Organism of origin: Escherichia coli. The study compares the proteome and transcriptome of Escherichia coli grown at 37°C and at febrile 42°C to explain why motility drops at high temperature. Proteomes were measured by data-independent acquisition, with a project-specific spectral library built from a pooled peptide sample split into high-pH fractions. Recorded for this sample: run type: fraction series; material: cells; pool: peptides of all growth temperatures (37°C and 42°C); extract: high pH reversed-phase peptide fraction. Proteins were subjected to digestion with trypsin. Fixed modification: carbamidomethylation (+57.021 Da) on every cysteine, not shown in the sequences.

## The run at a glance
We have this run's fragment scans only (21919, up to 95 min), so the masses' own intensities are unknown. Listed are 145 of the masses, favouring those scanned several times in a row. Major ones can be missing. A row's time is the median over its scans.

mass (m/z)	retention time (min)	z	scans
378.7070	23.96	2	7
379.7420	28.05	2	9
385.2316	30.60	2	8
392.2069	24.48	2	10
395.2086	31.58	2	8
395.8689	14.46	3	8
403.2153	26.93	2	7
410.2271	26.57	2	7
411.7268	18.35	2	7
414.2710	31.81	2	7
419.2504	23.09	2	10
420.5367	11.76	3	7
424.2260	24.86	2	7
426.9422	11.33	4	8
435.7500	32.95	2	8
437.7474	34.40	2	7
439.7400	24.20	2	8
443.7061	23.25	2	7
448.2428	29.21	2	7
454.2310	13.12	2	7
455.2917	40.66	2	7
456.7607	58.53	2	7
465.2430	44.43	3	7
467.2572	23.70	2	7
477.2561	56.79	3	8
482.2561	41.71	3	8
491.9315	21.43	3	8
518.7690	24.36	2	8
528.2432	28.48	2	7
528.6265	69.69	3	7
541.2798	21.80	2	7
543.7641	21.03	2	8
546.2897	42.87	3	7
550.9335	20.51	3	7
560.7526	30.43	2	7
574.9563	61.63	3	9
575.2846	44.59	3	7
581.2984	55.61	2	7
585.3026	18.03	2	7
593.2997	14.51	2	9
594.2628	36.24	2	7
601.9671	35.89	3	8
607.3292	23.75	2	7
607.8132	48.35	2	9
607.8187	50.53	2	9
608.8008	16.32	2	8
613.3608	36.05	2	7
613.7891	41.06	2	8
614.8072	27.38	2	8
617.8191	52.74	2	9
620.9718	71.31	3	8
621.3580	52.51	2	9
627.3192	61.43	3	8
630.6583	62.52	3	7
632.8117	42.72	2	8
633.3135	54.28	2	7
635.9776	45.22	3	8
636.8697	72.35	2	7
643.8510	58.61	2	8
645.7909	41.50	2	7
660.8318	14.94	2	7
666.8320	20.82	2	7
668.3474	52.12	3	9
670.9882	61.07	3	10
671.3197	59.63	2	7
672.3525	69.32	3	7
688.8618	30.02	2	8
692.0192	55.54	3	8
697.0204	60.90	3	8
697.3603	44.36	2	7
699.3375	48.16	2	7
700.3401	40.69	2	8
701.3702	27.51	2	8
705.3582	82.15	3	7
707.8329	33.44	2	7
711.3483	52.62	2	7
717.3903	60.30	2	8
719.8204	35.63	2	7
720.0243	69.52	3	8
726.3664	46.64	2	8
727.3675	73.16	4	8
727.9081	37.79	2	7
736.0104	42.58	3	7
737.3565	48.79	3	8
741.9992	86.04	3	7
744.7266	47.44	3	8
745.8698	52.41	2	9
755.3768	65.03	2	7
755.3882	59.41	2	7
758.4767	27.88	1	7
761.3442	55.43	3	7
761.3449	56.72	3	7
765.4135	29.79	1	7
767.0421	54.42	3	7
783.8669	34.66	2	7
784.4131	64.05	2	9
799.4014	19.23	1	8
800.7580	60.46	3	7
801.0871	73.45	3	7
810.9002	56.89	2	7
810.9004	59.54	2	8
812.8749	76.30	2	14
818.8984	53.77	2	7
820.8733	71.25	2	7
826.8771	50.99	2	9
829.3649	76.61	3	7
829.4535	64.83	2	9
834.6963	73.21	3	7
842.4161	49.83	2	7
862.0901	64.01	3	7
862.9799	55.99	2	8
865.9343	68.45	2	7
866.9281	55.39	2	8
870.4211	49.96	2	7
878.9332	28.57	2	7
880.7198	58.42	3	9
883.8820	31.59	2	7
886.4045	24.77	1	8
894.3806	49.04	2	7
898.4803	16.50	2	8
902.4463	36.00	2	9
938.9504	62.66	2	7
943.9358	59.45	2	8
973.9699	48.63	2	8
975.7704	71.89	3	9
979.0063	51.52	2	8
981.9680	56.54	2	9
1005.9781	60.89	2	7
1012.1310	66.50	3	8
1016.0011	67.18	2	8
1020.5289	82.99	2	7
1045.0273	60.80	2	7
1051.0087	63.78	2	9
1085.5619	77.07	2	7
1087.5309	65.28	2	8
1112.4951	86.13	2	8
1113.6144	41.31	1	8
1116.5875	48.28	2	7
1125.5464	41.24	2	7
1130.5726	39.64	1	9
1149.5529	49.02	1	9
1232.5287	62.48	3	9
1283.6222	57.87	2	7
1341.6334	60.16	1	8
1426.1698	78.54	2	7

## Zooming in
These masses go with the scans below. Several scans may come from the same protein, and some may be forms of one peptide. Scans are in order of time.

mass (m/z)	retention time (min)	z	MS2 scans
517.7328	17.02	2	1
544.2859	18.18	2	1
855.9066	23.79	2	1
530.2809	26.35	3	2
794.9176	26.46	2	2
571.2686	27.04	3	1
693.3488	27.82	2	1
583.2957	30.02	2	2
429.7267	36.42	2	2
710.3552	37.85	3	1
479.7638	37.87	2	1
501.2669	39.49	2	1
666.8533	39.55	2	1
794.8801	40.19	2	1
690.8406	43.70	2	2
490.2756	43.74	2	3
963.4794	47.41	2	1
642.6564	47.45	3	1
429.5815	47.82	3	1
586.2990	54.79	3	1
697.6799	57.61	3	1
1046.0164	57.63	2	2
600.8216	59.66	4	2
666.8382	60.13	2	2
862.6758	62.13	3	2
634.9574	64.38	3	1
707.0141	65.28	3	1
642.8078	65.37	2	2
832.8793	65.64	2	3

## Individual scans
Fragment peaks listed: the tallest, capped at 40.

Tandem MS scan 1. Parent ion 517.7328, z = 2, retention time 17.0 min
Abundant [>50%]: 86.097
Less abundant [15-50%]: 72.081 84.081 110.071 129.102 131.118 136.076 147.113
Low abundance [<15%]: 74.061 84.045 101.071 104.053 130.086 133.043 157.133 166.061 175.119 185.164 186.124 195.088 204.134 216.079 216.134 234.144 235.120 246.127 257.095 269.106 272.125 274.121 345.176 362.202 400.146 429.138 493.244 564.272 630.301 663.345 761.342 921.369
Top candidate: LCMHMQSK
Certainty: 0.99
Ions assigned:
- Imm-Q-NH3, 84.045
- Imm-K-NH3, 84.081
- Imm-L/I, 86.097
- Imm-Q, 101.071
- Imm-M, 104.053
- Imm-H, 110.071
- y1-H2O, 129.102
- y1-NH3, 130.086
- Imm-C(cam), 133.043
- y1, 147.113
- y2-H2O, 216.134
- y2, 234.144
- a2, 246.127
- int MH, 269.106
- b2, 274.121
- y3-NH3, 345.176
- y3, 362.202
- int MHM, 400.146
- int CMH, 429.138
- y4, 493.244
- y5, 630.301
- y6, 761.342
- y7, 921.369

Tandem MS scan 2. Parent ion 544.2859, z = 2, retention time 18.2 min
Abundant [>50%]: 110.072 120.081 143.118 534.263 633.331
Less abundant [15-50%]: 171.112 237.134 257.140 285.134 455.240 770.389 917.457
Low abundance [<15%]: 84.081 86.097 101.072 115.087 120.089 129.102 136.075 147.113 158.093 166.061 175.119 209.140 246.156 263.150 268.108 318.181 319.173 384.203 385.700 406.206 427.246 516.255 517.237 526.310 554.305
Top candidate: AVFHVQSSGR
Certainty: 0.99
Ions assigned:
- Imm-Q, 101.072
- Imm-H, 110.072
- Imm-F, 120.081
- a2, 143.118
- y1-NH3, 158.093
- b2, 171.112
- y1, 175.119
- int HV-CO, 209.140
- int HV, 237.134
- int FH-CO, 257.140
- int FH, 285.134
- b3, 318.181
- y3, 319.173
- int VFH, 384.203
- y7 2+, 385.700
- y4, 406.206
- a4, 427.246
- b4, 455.240
- y5-H2O, 516.255
- y5-NH3, 517.237
- a5, 526.310
- y5, 534.263
- b5, 554.305
- y6, 633.331
- y7, 770.389
- y8, 917.457

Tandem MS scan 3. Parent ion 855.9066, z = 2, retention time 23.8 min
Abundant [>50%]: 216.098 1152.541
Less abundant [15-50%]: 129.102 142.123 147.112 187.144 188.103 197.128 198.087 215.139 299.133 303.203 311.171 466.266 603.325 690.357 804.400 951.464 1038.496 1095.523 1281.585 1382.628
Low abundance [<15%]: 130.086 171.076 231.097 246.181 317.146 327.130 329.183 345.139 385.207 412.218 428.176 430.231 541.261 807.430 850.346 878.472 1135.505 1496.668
Top candidate: ITNTEGGSFNSHYGVK
Certainty: 0.99
Ions assigned:
- y1-H2O, 129.102
- y1-NH3, 130.086
- y1, 147.112
- a2, 187.144
- int TN-CO, 188.103
- b2-H2O, 197.128
- int TN-H2O, 198.087
- b2, 215.139
- int TN, 216.098
- int TE, 231.097
- y2, 246.181
- int TNT-H2O, 299.133
- y3, 303.203
- b3-H2O, 311.171
- int TNT, 317.146
- int NTE-H2O, 327.130
- b3, 329.183
- int NTE, 345.139
- b4-H2O, 412.218
- b4, 430.231
- y4, 466.266
- b5-H2O, 541.261
- y5, 603.325
- y6, 690.357
- y7, 804.400
- y8, 951.464
- y9, 1038.496
- y10, 1095.523
- y11-NH3, 1135.505
- y11, 1152.541
- y12, 1281.585
- y13, 1382.628
- y14, 1496.668

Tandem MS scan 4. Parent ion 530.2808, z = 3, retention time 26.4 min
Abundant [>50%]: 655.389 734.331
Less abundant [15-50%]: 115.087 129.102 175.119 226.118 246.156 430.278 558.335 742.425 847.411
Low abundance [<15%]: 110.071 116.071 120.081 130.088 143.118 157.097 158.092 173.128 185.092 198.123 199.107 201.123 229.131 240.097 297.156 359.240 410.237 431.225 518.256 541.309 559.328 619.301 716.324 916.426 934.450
Top candidate: KGSASSTDLSPQAIAR
Certainty: 0.99
Ions assigned:
- int SP-CO, 157.097
- y1-NH3, 158.092
- int LS-CO, 173.128
- y1, 175.119
- int SP, 185.092
- int PQ-CO, 198.123
- int LS, 201.123
- int PQ, 226.118
- y2-NH3, 229.131
- y2, 246.156
- int PQA, 297.156
- y3, 359.240
- int PQAI, 410.237
- y4, 430.278
- b5, 431.225
- b6, 518.256
- y5-NH3, 541.309
- y5, 558.335
- b7, 619.301
- y6, 655.389
- b8-H2O, 716.324
- b8, 734.331
- y7, 742.425
- b9, 847.411
- b10, 934.450

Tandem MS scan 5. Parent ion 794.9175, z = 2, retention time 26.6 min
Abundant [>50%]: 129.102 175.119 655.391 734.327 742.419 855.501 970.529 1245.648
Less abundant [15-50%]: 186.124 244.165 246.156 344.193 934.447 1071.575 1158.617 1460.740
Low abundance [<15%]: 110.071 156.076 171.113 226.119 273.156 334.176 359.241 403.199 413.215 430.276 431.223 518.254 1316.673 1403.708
The same neutral mass as scan 4, at another charge and at about the same time. The peaks in common include that scan's b8, b10, y1, y2, y3, y4, y6 and y7.
Top candidate: KGSASSTDLSPQAIAR
Certainty: 0.99
Ions assigned:
- y1, 175.119
- b2, 186.124
- int PQ, 226.119
- y2, 246.156
- b3, 273.156
- b4, 344.193
- y3, 359.241
- b5-H2O, 413.215
- y4, 430.276
- b5, 431.223
- b6, 518.254
- y6, 655.391
- b8, 734.327
- y7, 742.419
- y8, 855.501
- b10, 934.447
- y9, 970.529
- y10, 1071.575
- y11, 1158.617
- y12, 1245.648
- y13, 1316.673
- y14, 1403.708
- y15, 1460.740

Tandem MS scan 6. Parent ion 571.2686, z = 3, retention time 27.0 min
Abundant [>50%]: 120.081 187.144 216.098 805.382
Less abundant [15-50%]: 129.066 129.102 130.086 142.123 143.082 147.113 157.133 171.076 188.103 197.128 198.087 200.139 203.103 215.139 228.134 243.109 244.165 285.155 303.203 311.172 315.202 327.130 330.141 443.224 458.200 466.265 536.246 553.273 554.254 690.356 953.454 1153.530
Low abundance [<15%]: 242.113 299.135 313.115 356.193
Relative to scan 3, this peptide measures about 0.99 Da heavier. Shared peaks include scan 3's b2, y1, y3, y4 and y6. Moved by the same mass: that scan's y7 to 805.382, y11 to 1153.530.
Top candidate: ITNTEGGSFN(+0.98)SHYGVK
Certainty: 0.90
Ions assigned:
- Imm-F, 120.081
- y1-H2O, 129.102
- y1-NH3, 130.086
- y1, 147.113
- a2, 187.144
- int TN-CO, 188.103
- b2-H2O, 197.128
- int TN-H2O, 198.087
- b2, 215.139
- int TN, 216.098
- y3, 303.203
- b3-H2O, 311.172
- y4, 466.265
- y6, 690.356
- y7, 805.382
- y11, 1153.530

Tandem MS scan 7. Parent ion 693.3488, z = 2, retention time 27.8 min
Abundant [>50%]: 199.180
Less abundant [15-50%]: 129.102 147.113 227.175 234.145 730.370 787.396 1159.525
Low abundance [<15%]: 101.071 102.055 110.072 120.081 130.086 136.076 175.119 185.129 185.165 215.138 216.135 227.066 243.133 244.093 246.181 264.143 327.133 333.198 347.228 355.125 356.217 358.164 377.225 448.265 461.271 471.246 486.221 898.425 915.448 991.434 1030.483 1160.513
Top candidate: LLEDQGPGDNISK
Certainty: 0.99
Ions assigned:
- Imm-Q, 101.071
- Imm-E, 102.055
- y1-H2O, 129.102
- y1-NH3, 130.086
- y1, 147.113
- a2, 199.180
- int LE-CO, 215.138
- y2-H2O, 216.135
- b2, 227.175
- y2, 234.145
- int LE, 243.133
- int DQ, 244.093
- y3, 347.228
- b3, 356.217
- y4, 461.271
- b4, 471.246
- int LEDQ, 486.221
- y7, 730.370
- y8, 787.396
- y9-NH3, 898.425
- y9, 915.448
- y10, 1030.483
- y11, 1159.525

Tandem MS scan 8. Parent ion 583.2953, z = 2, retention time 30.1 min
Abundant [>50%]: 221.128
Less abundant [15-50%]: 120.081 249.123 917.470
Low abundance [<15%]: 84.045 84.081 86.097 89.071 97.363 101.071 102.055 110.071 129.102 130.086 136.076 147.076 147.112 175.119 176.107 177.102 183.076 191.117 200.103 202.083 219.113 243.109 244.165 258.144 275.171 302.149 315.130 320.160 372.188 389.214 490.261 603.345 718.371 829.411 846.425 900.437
Top candidate: TFAQDLTNQK
Certainty: 0.99
Ions assigned:
- Imm-Q-NH3, 84.045
- Imm-K-NH3, 84.081
- Imm-L/I, 86.097
- Imm-Q, 101.071
- Imm-F, 120.081
- y1-H2O, 129.102
- y1-NH3, 130.086
- y1, 147.112
- int FA-CO, 191.117
- int AQ, 200.103
- int FA, 219.113
- a2, 221.128
- int NQ, 243.109
- b2, 249.123
- y2-NH3, 258.144
- y2, 275.171
- b3-H2O, 302.149
- int AQD, 315.130
- b3, 320.160
- y3-NH3, 372.188
- y3, 389.214
- y4, 490.261
- y5, 603.345
- y6, 718.371
- y7-NH3, 829.411
- y7, 846.425
- y8-NH3, 900.437
- y8, 917.470

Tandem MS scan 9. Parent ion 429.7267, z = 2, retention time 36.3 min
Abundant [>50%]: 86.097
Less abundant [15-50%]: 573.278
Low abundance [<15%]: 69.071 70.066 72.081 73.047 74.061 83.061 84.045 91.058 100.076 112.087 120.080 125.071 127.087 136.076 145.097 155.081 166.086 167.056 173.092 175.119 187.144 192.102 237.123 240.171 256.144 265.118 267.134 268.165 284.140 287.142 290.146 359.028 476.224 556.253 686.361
Top candidate: ATIPWDR
Certainty: 0.99
Ions assigned:
- Imm-P, 70.066
- Imm-T, 74.061
- Imm-L/I, 86.097
- Imm-R-NH3, 112.087
- a2, 145.097
- b2-H2O, 155.081
- b2, 173.092
- y1, 175.119
- int PW-CO, 256.144
- b3-H2O, 268.165
- int PW, 284.140
- y4 2+, 287.142
- y2, 290.146
- y3, 476.224
- y4-NH3, 556.253
- y4, 573.278
- y5, 686.361

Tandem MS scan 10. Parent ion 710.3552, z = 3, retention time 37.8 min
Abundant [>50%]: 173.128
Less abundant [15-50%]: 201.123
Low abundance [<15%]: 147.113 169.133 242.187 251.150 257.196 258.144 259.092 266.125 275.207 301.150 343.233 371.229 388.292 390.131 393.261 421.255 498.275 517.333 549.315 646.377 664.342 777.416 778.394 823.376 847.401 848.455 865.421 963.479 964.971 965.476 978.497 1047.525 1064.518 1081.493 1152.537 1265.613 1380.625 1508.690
Top candidate: SIGLIHQDNSTDAMEEIKK
Certainty: 0.99
Ions assigned:
- y1, 147.113
- a2, 173.128
- b2, 201.123
- int IK, 242.187
- int IH, 251.150
- y2-H2O, 257.196
- b3, 258.144
- int EE, 259.092
- int HQ, 266.125
- y2, 275.207
- a4, 343.233
- b4, 371.229
- y3, 388.292
- int MEE, 390.131
- int GLIH, 421.255
- y4, 517.333
- y5, 646.377
- y6, 777.416
- y14 2+, 823.376
- y7, 848.455
- y8, 963.479
- y17 2+, 964.971
- y17 2+ M+1, 965.476
- b9, 978.497
- b10-H2O, 1047.525
- y9, 1064.518
- y11, 1265.613
- y12, 1380.625
- y13, 1508.690

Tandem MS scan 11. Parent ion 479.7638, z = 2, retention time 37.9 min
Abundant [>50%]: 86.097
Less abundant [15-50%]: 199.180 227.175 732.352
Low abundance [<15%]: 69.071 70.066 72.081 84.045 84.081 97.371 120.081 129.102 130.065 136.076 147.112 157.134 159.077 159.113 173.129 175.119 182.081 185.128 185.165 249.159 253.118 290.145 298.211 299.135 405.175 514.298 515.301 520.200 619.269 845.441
Top candidate: ILLVDDDR
Certainty: 0.99
Ions assigned:
- Imm-V, 72.081
- Imm-L/I, 86.097
- y1, 175.119
- a2, 199.180
- b2, 227.175
- y2, 290.145
- y3, 405.175
- y4, 520.200
- y5, 619.269
- y6, 732.352
- y7, 845.441

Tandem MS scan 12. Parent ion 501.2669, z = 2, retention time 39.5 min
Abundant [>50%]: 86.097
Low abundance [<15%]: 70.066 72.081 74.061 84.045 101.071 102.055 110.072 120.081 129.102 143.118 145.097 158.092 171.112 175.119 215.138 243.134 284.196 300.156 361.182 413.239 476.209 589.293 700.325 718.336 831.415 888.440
Top candidate: LGLEIDGER
Certainty: 0.99
Ions assigned:
- Imm-E-H2O, 84.045
- Imm-L/I, 86.097
- Imm-E, 102.055
- a2, 143.118
- y1-NH3, 158.092
- b2, 171.112
- y1, 175.119
- int LE-CO, 215.138
- int LE, 243.134
- b3, 284.196
- int GLE, 300.156
- y3, 361.182
- b4, 413.239
- y4, 476.209
- y5, 589.293
- y6-H2O, 700.325
- y6, 718.336
- y7, 831.415
- y8, 888.440

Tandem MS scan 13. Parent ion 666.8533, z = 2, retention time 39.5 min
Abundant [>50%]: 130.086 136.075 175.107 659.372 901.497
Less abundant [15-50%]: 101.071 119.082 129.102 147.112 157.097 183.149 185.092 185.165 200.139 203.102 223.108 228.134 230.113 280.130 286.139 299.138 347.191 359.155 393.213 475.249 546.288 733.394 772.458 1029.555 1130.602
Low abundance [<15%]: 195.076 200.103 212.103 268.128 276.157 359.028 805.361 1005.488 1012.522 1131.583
Top candidate: TTTQELLAQAEK
Certainty: 0.99
Ions assigned:
- Imm-Q, 101.071
- y1-H2O, 129.102
- y1-NH3, 130.086
- y1, 147.112
- a2, 175.107
- b2-H2O, 185.092
- int AQ, 200.103
- b2, 203.102
- int TQ-H2O, 212.103
- int TQ, 230.113
- y2, 276.157
- b3-H2O, 286.139
- y3, 347.191
- int TQE, 359.155
- y4, 475.249
- y5, 546.288
- y6, 659.372
- y7, 772.458
- y8, 901.497
- y9-NH3, 1012.522
- y9, 1029.555
- y10, 1130.602

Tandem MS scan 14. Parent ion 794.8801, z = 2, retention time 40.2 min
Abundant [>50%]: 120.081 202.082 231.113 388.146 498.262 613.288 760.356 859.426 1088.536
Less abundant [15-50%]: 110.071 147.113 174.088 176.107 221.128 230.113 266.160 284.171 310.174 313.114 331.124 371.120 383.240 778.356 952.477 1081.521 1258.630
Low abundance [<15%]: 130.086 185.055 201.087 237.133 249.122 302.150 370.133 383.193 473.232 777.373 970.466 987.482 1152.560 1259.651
Top candidate: no confident match

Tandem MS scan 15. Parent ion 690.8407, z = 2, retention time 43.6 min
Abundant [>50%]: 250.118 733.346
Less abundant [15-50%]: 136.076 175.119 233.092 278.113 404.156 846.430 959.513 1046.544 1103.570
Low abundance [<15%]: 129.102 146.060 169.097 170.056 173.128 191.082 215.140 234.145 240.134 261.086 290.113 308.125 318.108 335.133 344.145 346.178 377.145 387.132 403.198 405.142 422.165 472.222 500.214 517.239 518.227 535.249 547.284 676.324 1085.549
Top candidate: NYGSLIGEATAER
Certainty: 0.99
Ions assigned:
- Imm-Y, 136.076
- y1, 175.119
- a2, 250.118
- b2-NH3, 261.086
- b2, 278.113
- int YGS-H2O, 290.113
- int YGS, 308.125
- b3-NH3, 318.108
- b3, 335.133
- b4-H2O, 404.156
- b4-NH3, 405.142
- b4, 422.165
- b5-H2O, 517.239
- b5-NH3, 518.227
- b5, 535.249
- y5, 547.284
- y6, 676.324
- y7, 733.346
- y8, 846.430
- y9, 959.513
- y10, 1046.544
- y11-H2O, 1085.549
- y11, 1103.570

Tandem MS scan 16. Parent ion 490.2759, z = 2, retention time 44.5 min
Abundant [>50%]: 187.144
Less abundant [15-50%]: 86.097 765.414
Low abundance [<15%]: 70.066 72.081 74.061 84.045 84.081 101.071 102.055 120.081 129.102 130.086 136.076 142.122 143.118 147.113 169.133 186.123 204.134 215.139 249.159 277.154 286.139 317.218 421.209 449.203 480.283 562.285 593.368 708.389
Top candidate: TLGDIYLGK
Certainty: 0.99
Ions assigned:
- a1, 74.061
- Imm-K-NH3, 84.081
- Imm-L/I, 86.097
- y1-H2O, 129.102
- y1-NH3, 130.086
- Imm-Y, 136.076
- y1, 147.113
- y2-H2O, 186.123
- a2, 187.144
- y2, 204.134
- b2, 215.139
- int IY-CO, 249.159
- int IY, 277.154
- int LGD, 286.139
- y3, 317.218
- int GDIY, 449.203
- y4, 480.283
- y5, 593.368
- y6, 708.389
- y7, 765.414

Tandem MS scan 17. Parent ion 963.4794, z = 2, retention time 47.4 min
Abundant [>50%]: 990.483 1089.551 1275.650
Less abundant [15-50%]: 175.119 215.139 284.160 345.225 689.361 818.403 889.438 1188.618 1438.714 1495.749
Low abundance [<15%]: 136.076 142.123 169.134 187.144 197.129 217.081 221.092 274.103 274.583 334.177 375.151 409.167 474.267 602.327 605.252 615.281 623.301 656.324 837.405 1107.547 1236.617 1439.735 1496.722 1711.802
Top candidate: LTSEGYSVVTAESGAEGLR
Certainty: 0.99
Ions assigned:
- Imm-Y, 136.076
- y1, 175.119
- a2, 187.144
- b2-H2O, 197.129
- b2, 215.139
- int SE, 217.081
- int GY, 221.092
- int SEG, 274.103
- b3-H2O, 284.160
- y3, 345.225
- int TSEG, 375.151
- y4, 474.267
- y6, 602.327
- y7, 689.361
- y8, 818.403
- b8, 837.405
- y9, 889.438
- y10, 990.483
- y11, 1089.551
- y12, 1188.618
- y13, 1275.650
- y14, 1438.714
- y15, 1495.749
- y17, 1711.802

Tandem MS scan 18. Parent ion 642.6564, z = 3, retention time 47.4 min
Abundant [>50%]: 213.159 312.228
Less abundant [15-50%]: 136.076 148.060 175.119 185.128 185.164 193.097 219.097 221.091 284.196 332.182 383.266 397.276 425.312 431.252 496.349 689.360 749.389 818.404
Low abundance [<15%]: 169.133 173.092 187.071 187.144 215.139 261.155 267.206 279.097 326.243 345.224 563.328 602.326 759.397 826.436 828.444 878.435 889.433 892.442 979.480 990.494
The same neutral mass as scan 17, in a different charge state and at about the same time. Shared peaks include scan 17's b2, y1, y3, y6, y7, y8, y9 and y10.
Top candidate: LTSEGYSVVTAESGAEGLR
Certainty: 0.90
Ions assigned:
- Imm-Y, 136.076
- y1, 175.119
- a2, 187.144
- b2, 215.139
- y3, 345.224
- y6, 602.326
- y7, 689.360
- y8, 818.404
- y9, 889.433
- y10, 990.494

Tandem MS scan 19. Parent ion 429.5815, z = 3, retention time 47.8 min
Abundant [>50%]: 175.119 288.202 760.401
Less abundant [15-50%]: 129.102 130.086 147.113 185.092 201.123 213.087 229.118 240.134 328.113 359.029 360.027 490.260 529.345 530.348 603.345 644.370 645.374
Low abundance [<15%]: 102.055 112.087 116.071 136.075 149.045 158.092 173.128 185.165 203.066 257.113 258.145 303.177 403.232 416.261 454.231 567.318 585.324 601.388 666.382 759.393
Top candidate: EKVDLVISDLR
Certainty: 0.99
Ions assigned:
- a1, 102.055
- Imm-R-NH3, 112.087
- y1-NH3, 158.092
- y1, 175.119
- b2-H2O, 240.134
- b2, 258.145
- y2, 288.202
- y3, 403.232
- b4-H2O, 454.231
- y4, 490.260
- b5-H2O, 567.318
- b5, 585.324
- y5, 603.345
- b6-H2O, 666.382

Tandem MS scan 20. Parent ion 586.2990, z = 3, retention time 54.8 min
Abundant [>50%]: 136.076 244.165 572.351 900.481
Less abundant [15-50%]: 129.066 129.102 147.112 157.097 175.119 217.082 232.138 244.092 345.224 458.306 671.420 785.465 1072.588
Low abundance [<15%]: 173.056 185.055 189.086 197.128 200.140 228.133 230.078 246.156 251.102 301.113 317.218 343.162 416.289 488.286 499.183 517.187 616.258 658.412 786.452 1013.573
Top candidate: unassigned

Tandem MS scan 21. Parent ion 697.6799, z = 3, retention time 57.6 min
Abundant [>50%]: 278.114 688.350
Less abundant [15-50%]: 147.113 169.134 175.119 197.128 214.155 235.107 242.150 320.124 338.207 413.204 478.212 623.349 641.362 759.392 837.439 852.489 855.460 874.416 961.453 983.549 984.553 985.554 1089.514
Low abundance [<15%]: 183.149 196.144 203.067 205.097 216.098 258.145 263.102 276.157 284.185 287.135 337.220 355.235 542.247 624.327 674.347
Top candidate: QIIANTVDFGASDAPLSDEK
Certainty: 0.99
Ions assigned:
- y1, 147.113
- int SD, 203.067
- int FG, 205.097
- a2, 214.155
- int NT, 216.098
- int DF-CO, 235.107
- b2, 242.150
- y2-H2O, 258.145
- int DF, 263.102
- y2, 276.157
- int ANT, 287.135
- int DFG, 320.124
- b3-H2O, 337.220
- b3-NH3, 338.207
- b3, 355.235
- int PLSD, 413.204
- y4, 478.212
- int PLSDE, 542.247
- b6-H2O, 623.349
- b6-NH3, 624.327
- b6, 641.362
- y6, 688.350
- y7, 759.392
- b8-H2O, 837.439
- b8, 855.460
- y8, 874.416
- y9, 961.453
- y11, 1089.514

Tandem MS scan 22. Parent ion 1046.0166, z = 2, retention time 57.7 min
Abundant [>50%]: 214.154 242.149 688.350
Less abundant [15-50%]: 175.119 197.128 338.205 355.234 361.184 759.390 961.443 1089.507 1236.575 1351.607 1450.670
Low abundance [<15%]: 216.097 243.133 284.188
Same neutral mass as scan 21, in a different charge state and at about the same time. Recurring here: scan 21's b2, b3, y6, y7, y9 and y11.
Top candidate: QIIANTVDFGASDAPLSDEK
Certainty: 0.90
Ions assigned:
- a2, 214.154
- int NT, 216.097
- b2, 242.149
- b3-NH3, 338.205
- b3, 355.234
- y6, 688.350
- y7, 759.390
- y9, 961.443
- y11, 1089.507
- y12, 1236.575
- y13, 1351.607
- y14, 1450.670

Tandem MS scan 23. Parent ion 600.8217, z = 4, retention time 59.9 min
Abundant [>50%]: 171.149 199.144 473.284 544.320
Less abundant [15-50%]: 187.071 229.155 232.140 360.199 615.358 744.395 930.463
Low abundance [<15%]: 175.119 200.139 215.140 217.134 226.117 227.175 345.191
Top candidate: unknown

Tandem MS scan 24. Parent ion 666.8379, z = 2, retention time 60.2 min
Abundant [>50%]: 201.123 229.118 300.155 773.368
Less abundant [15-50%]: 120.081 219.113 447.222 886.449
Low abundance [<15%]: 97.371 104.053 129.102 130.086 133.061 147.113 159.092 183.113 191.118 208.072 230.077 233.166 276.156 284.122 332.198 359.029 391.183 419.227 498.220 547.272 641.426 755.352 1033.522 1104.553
Top candidate: DIAFLPEGVDEK
Certainty: 0.99
Ions assigned:
- Imm-F, 120.081
- y1-H2O, 129.102
- y1-NH3, 130.086
- y1, 147.113
- int AF-CO, 191.118
- a2, 201.123
- int AF, 219.113
- b2, 229.118
- y2, 276.156
- int PEG, 284.122
- b3, 300.155
- int IAF, 332.198
- y3, 391.183
- a4, 419.227
- b4, 447.222
- int PEGVD, 498.220
- y5, 547.272
- y7-H2O, 755.352
- y7, 773.368
- y8, 886.449
- y9, 1033.522
- y10, 1104.553

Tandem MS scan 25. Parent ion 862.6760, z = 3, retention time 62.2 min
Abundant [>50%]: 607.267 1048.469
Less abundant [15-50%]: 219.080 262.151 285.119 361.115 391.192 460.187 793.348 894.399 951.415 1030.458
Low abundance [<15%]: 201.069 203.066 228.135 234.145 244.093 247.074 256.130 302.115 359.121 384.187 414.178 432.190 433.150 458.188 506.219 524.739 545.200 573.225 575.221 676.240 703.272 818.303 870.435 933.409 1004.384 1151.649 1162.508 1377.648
Top candidate: none found

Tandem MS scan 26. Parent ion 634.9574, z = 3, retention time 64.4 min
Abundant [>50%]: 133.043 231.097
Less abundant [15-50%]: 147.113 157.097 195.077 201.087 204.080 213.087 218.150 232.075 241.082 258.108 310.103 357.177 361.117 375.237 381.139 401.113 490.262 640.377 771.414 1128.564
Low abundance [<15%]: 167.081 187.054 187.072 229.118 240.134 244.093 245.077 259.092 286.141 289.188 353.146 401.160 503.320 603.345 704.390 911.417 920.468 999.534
Top candidate: EECAEGVEDIMHTLAAK
Certainty: 0.99
Ions assigned:
- Imm-C(cam), 133.043
- y1, 147.113
- y2, 218.150
- a2, 231.097
- b2-H2O, 241.082
- int AEG, 258.108
- b2, 259.092
- int EGV, 286.141
- y3, 289.188
- int AEGV, 357.177
- int ECA, 361.117
- b3-H2O, 401.113
- y5, 503.320
- y6, 640.377
- y7, 771.414
- y9, 999.534
- y10, 1128.564

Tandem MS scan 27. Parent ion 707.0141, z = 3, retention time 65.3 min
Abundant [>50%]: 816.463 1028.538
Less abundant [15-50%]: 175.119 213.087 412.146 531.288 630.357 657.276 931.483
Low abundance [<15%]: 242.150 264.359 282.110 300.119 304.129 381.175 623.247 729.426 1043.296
Top candidate: QANDLDYASLPDSVVEQVR
Certainty: 0.90
Ions assigned:
- y1, 175.119
- int PD, 213.087
- int PDS-H2O, 282.110
- int PDS, 300.119
- b4-NH3, 412.146
- y4, 531.288
- y5, 630.357
- y6, 729.426
- y7, 816.463
- y8, 931.483
- y9, 1028.538

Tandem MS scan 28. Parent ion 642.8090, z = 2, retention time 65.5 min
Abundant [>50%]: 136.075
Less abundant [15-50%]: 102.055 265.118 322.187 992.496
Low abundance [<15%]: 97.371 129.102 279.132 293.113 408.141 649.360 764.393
Top candidate: YEDIDVLDFR
Certainty: 0.99
Ions assigned:
- Imm-E, 102.055
- Imm-Y, 136.075
- a2, 265.118
- b2, 293.113
- y2, 322.187
- b3, 408.141
- y5, 649.360
- y6, 764.393
- y8, 992.496

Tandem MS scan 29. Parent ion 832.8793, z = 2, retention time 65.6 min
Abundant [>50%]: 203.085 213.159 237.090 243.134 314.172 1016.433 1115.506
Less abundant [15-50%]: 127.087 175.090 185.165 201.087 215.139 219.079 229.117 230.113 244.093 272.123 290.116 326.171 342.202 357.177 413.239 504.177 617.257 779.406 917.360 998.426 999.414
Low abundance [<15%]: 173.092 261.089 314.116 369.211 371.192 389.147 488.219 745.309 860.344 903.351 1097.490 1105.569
Top candidate: LDQMEQDGVVLEAMS
Certainty: 0.99
Ions assigned:
- int EA-CO, 173.092
- int AM-CO, 175.090
- int VL-CO, 185.165
- int EA, 201.087
- int AM, 203.085
- int VL, 213.159
- int LE-CO, 215.139
- y2-H2O, 219.079
- b2, 229.117
- y2, 237.090
- int LE, 243.134
- int DQ, 244.093
- int ME, 261.089
- int DGV, 272.123
- y3-H2O, 290.116
- int LEA, 314.172
- int VLE, 342.202
- b3, 357.177
- int DGVV, 371.192
- int QME, 389.147
- int VLEA, 413.239
- b4, 488.219
- int DQME, 504.177
- b5, 617.257
- b6, 745.309
- b7, 860.344
- b8, 917.360
- b9-H2O, 998.426
- b9-NH3, 999.414
- b9, 1016.433
- b10-H2O, 1097.490
- b10, 1115.506

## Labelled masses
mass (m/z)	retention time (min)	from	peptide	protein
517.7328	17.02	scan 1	LCMHMQSK	mprA
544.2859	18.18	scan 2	AVFHVQSSGR	clpA
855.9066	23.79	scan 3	ITNTEGGSFNSHYGVK	pmbA
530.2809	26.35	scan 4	KGSASSTDLSPQAIAR	pmbA
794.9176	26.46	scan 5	KGSASSTDLSPQAIAR	pmbA
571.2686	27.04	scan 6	ITNTEGGSFN(+0.98)SHYGVK	pmbA
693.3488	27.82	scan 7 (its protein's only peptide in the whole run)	LLEDQGPGDNISK	uacR (rests on one peptide)
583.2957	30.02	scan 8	TFAQDLTNQK	pstS
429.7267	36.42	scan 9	ATIPWDR	kdsB
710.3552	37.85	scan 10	SIGLIHQDNSTDAMEEIKK	clpA
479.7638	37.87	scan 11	ILLVDDDR	cpxR
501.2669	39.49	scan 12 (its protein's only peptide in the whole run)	LGLEIDGER	fpr (rests on one peptide)
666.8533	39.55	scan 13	TTTQELLAQAEK	zur
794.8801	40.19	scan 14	no label	-
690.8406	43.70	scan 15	NYGSLIGEATAER	mreB
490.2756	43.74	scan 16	TLGDIYLGK	pstS
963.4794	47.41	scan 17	LTSEGYSVVTAESGAEGLR	qseF
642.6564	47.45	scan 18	LTSEGYSVVTAESGAEGLR	qseF
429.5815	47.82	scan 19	EKVDLVISDLR	qseF
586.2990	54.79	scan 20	no label	-
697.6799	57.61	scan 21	QIIANTVDFGASDAPLSDEK	pstS
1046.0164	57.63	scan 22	QIIANTVDFGASDAPLSDEK	pstS
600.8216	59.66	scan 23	no label	-
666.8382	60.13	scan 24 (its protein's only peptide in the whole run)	DIAFLPEGVDEK	tabA (rests on one peptide)
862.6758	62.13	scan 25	no label	-
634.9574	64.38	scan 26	EECAEGVEDIMHTLAAK	zur
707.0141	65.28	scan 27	QANDLDYASLPDSVVEQVR	pstS
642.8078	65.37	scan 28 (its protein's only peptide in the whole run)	YEDIDVLDFR	ylaC (rests on one peptide)
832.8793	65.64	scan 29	LDQMEQDGVVLEAMS	mprA

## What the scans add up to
- Scans 1 and 29: 2 peptides of Transcriptional repressor MprA (mprA, P0ACS1). These scans cover residues 32-39 and 162-176 of its 176 residues.
- Scans 2 and 10: 2 peptides of ATP-dependent Clp protease ATP-binding subunit ClpA (clpA, P0ABI1). These scans cover residues 91-100 and 616-634 of its 758 residues.
- Scans 3, 4, 5 and 6: 2 peptides of Metalloprotease PmbA (pmbA, P0AFK1). These scans cover residues 76-91 and 155-170 of its 450 residues.
- Scans 8, 16, 21, 22 and 27: 4 peptides of Phosphate-binding protein PstS (pstS, P0AG82). These scans cover residues 69-88, 124-132, 261-270 and 312-330 of its 346 residues.
- Scans 13 and 26: 2 peptides of Zinc uptake regulation protein (zur, P0AC51). These scans cover residues 4-15 and 111-127 of its 171 residues.
- Scans 17, 18 and 19: 2 peptides of Transcriptional regulatory protein QseF (qseF, P0AFU5). These scans cover residues 25-43 and 48-58 of its 444 residues.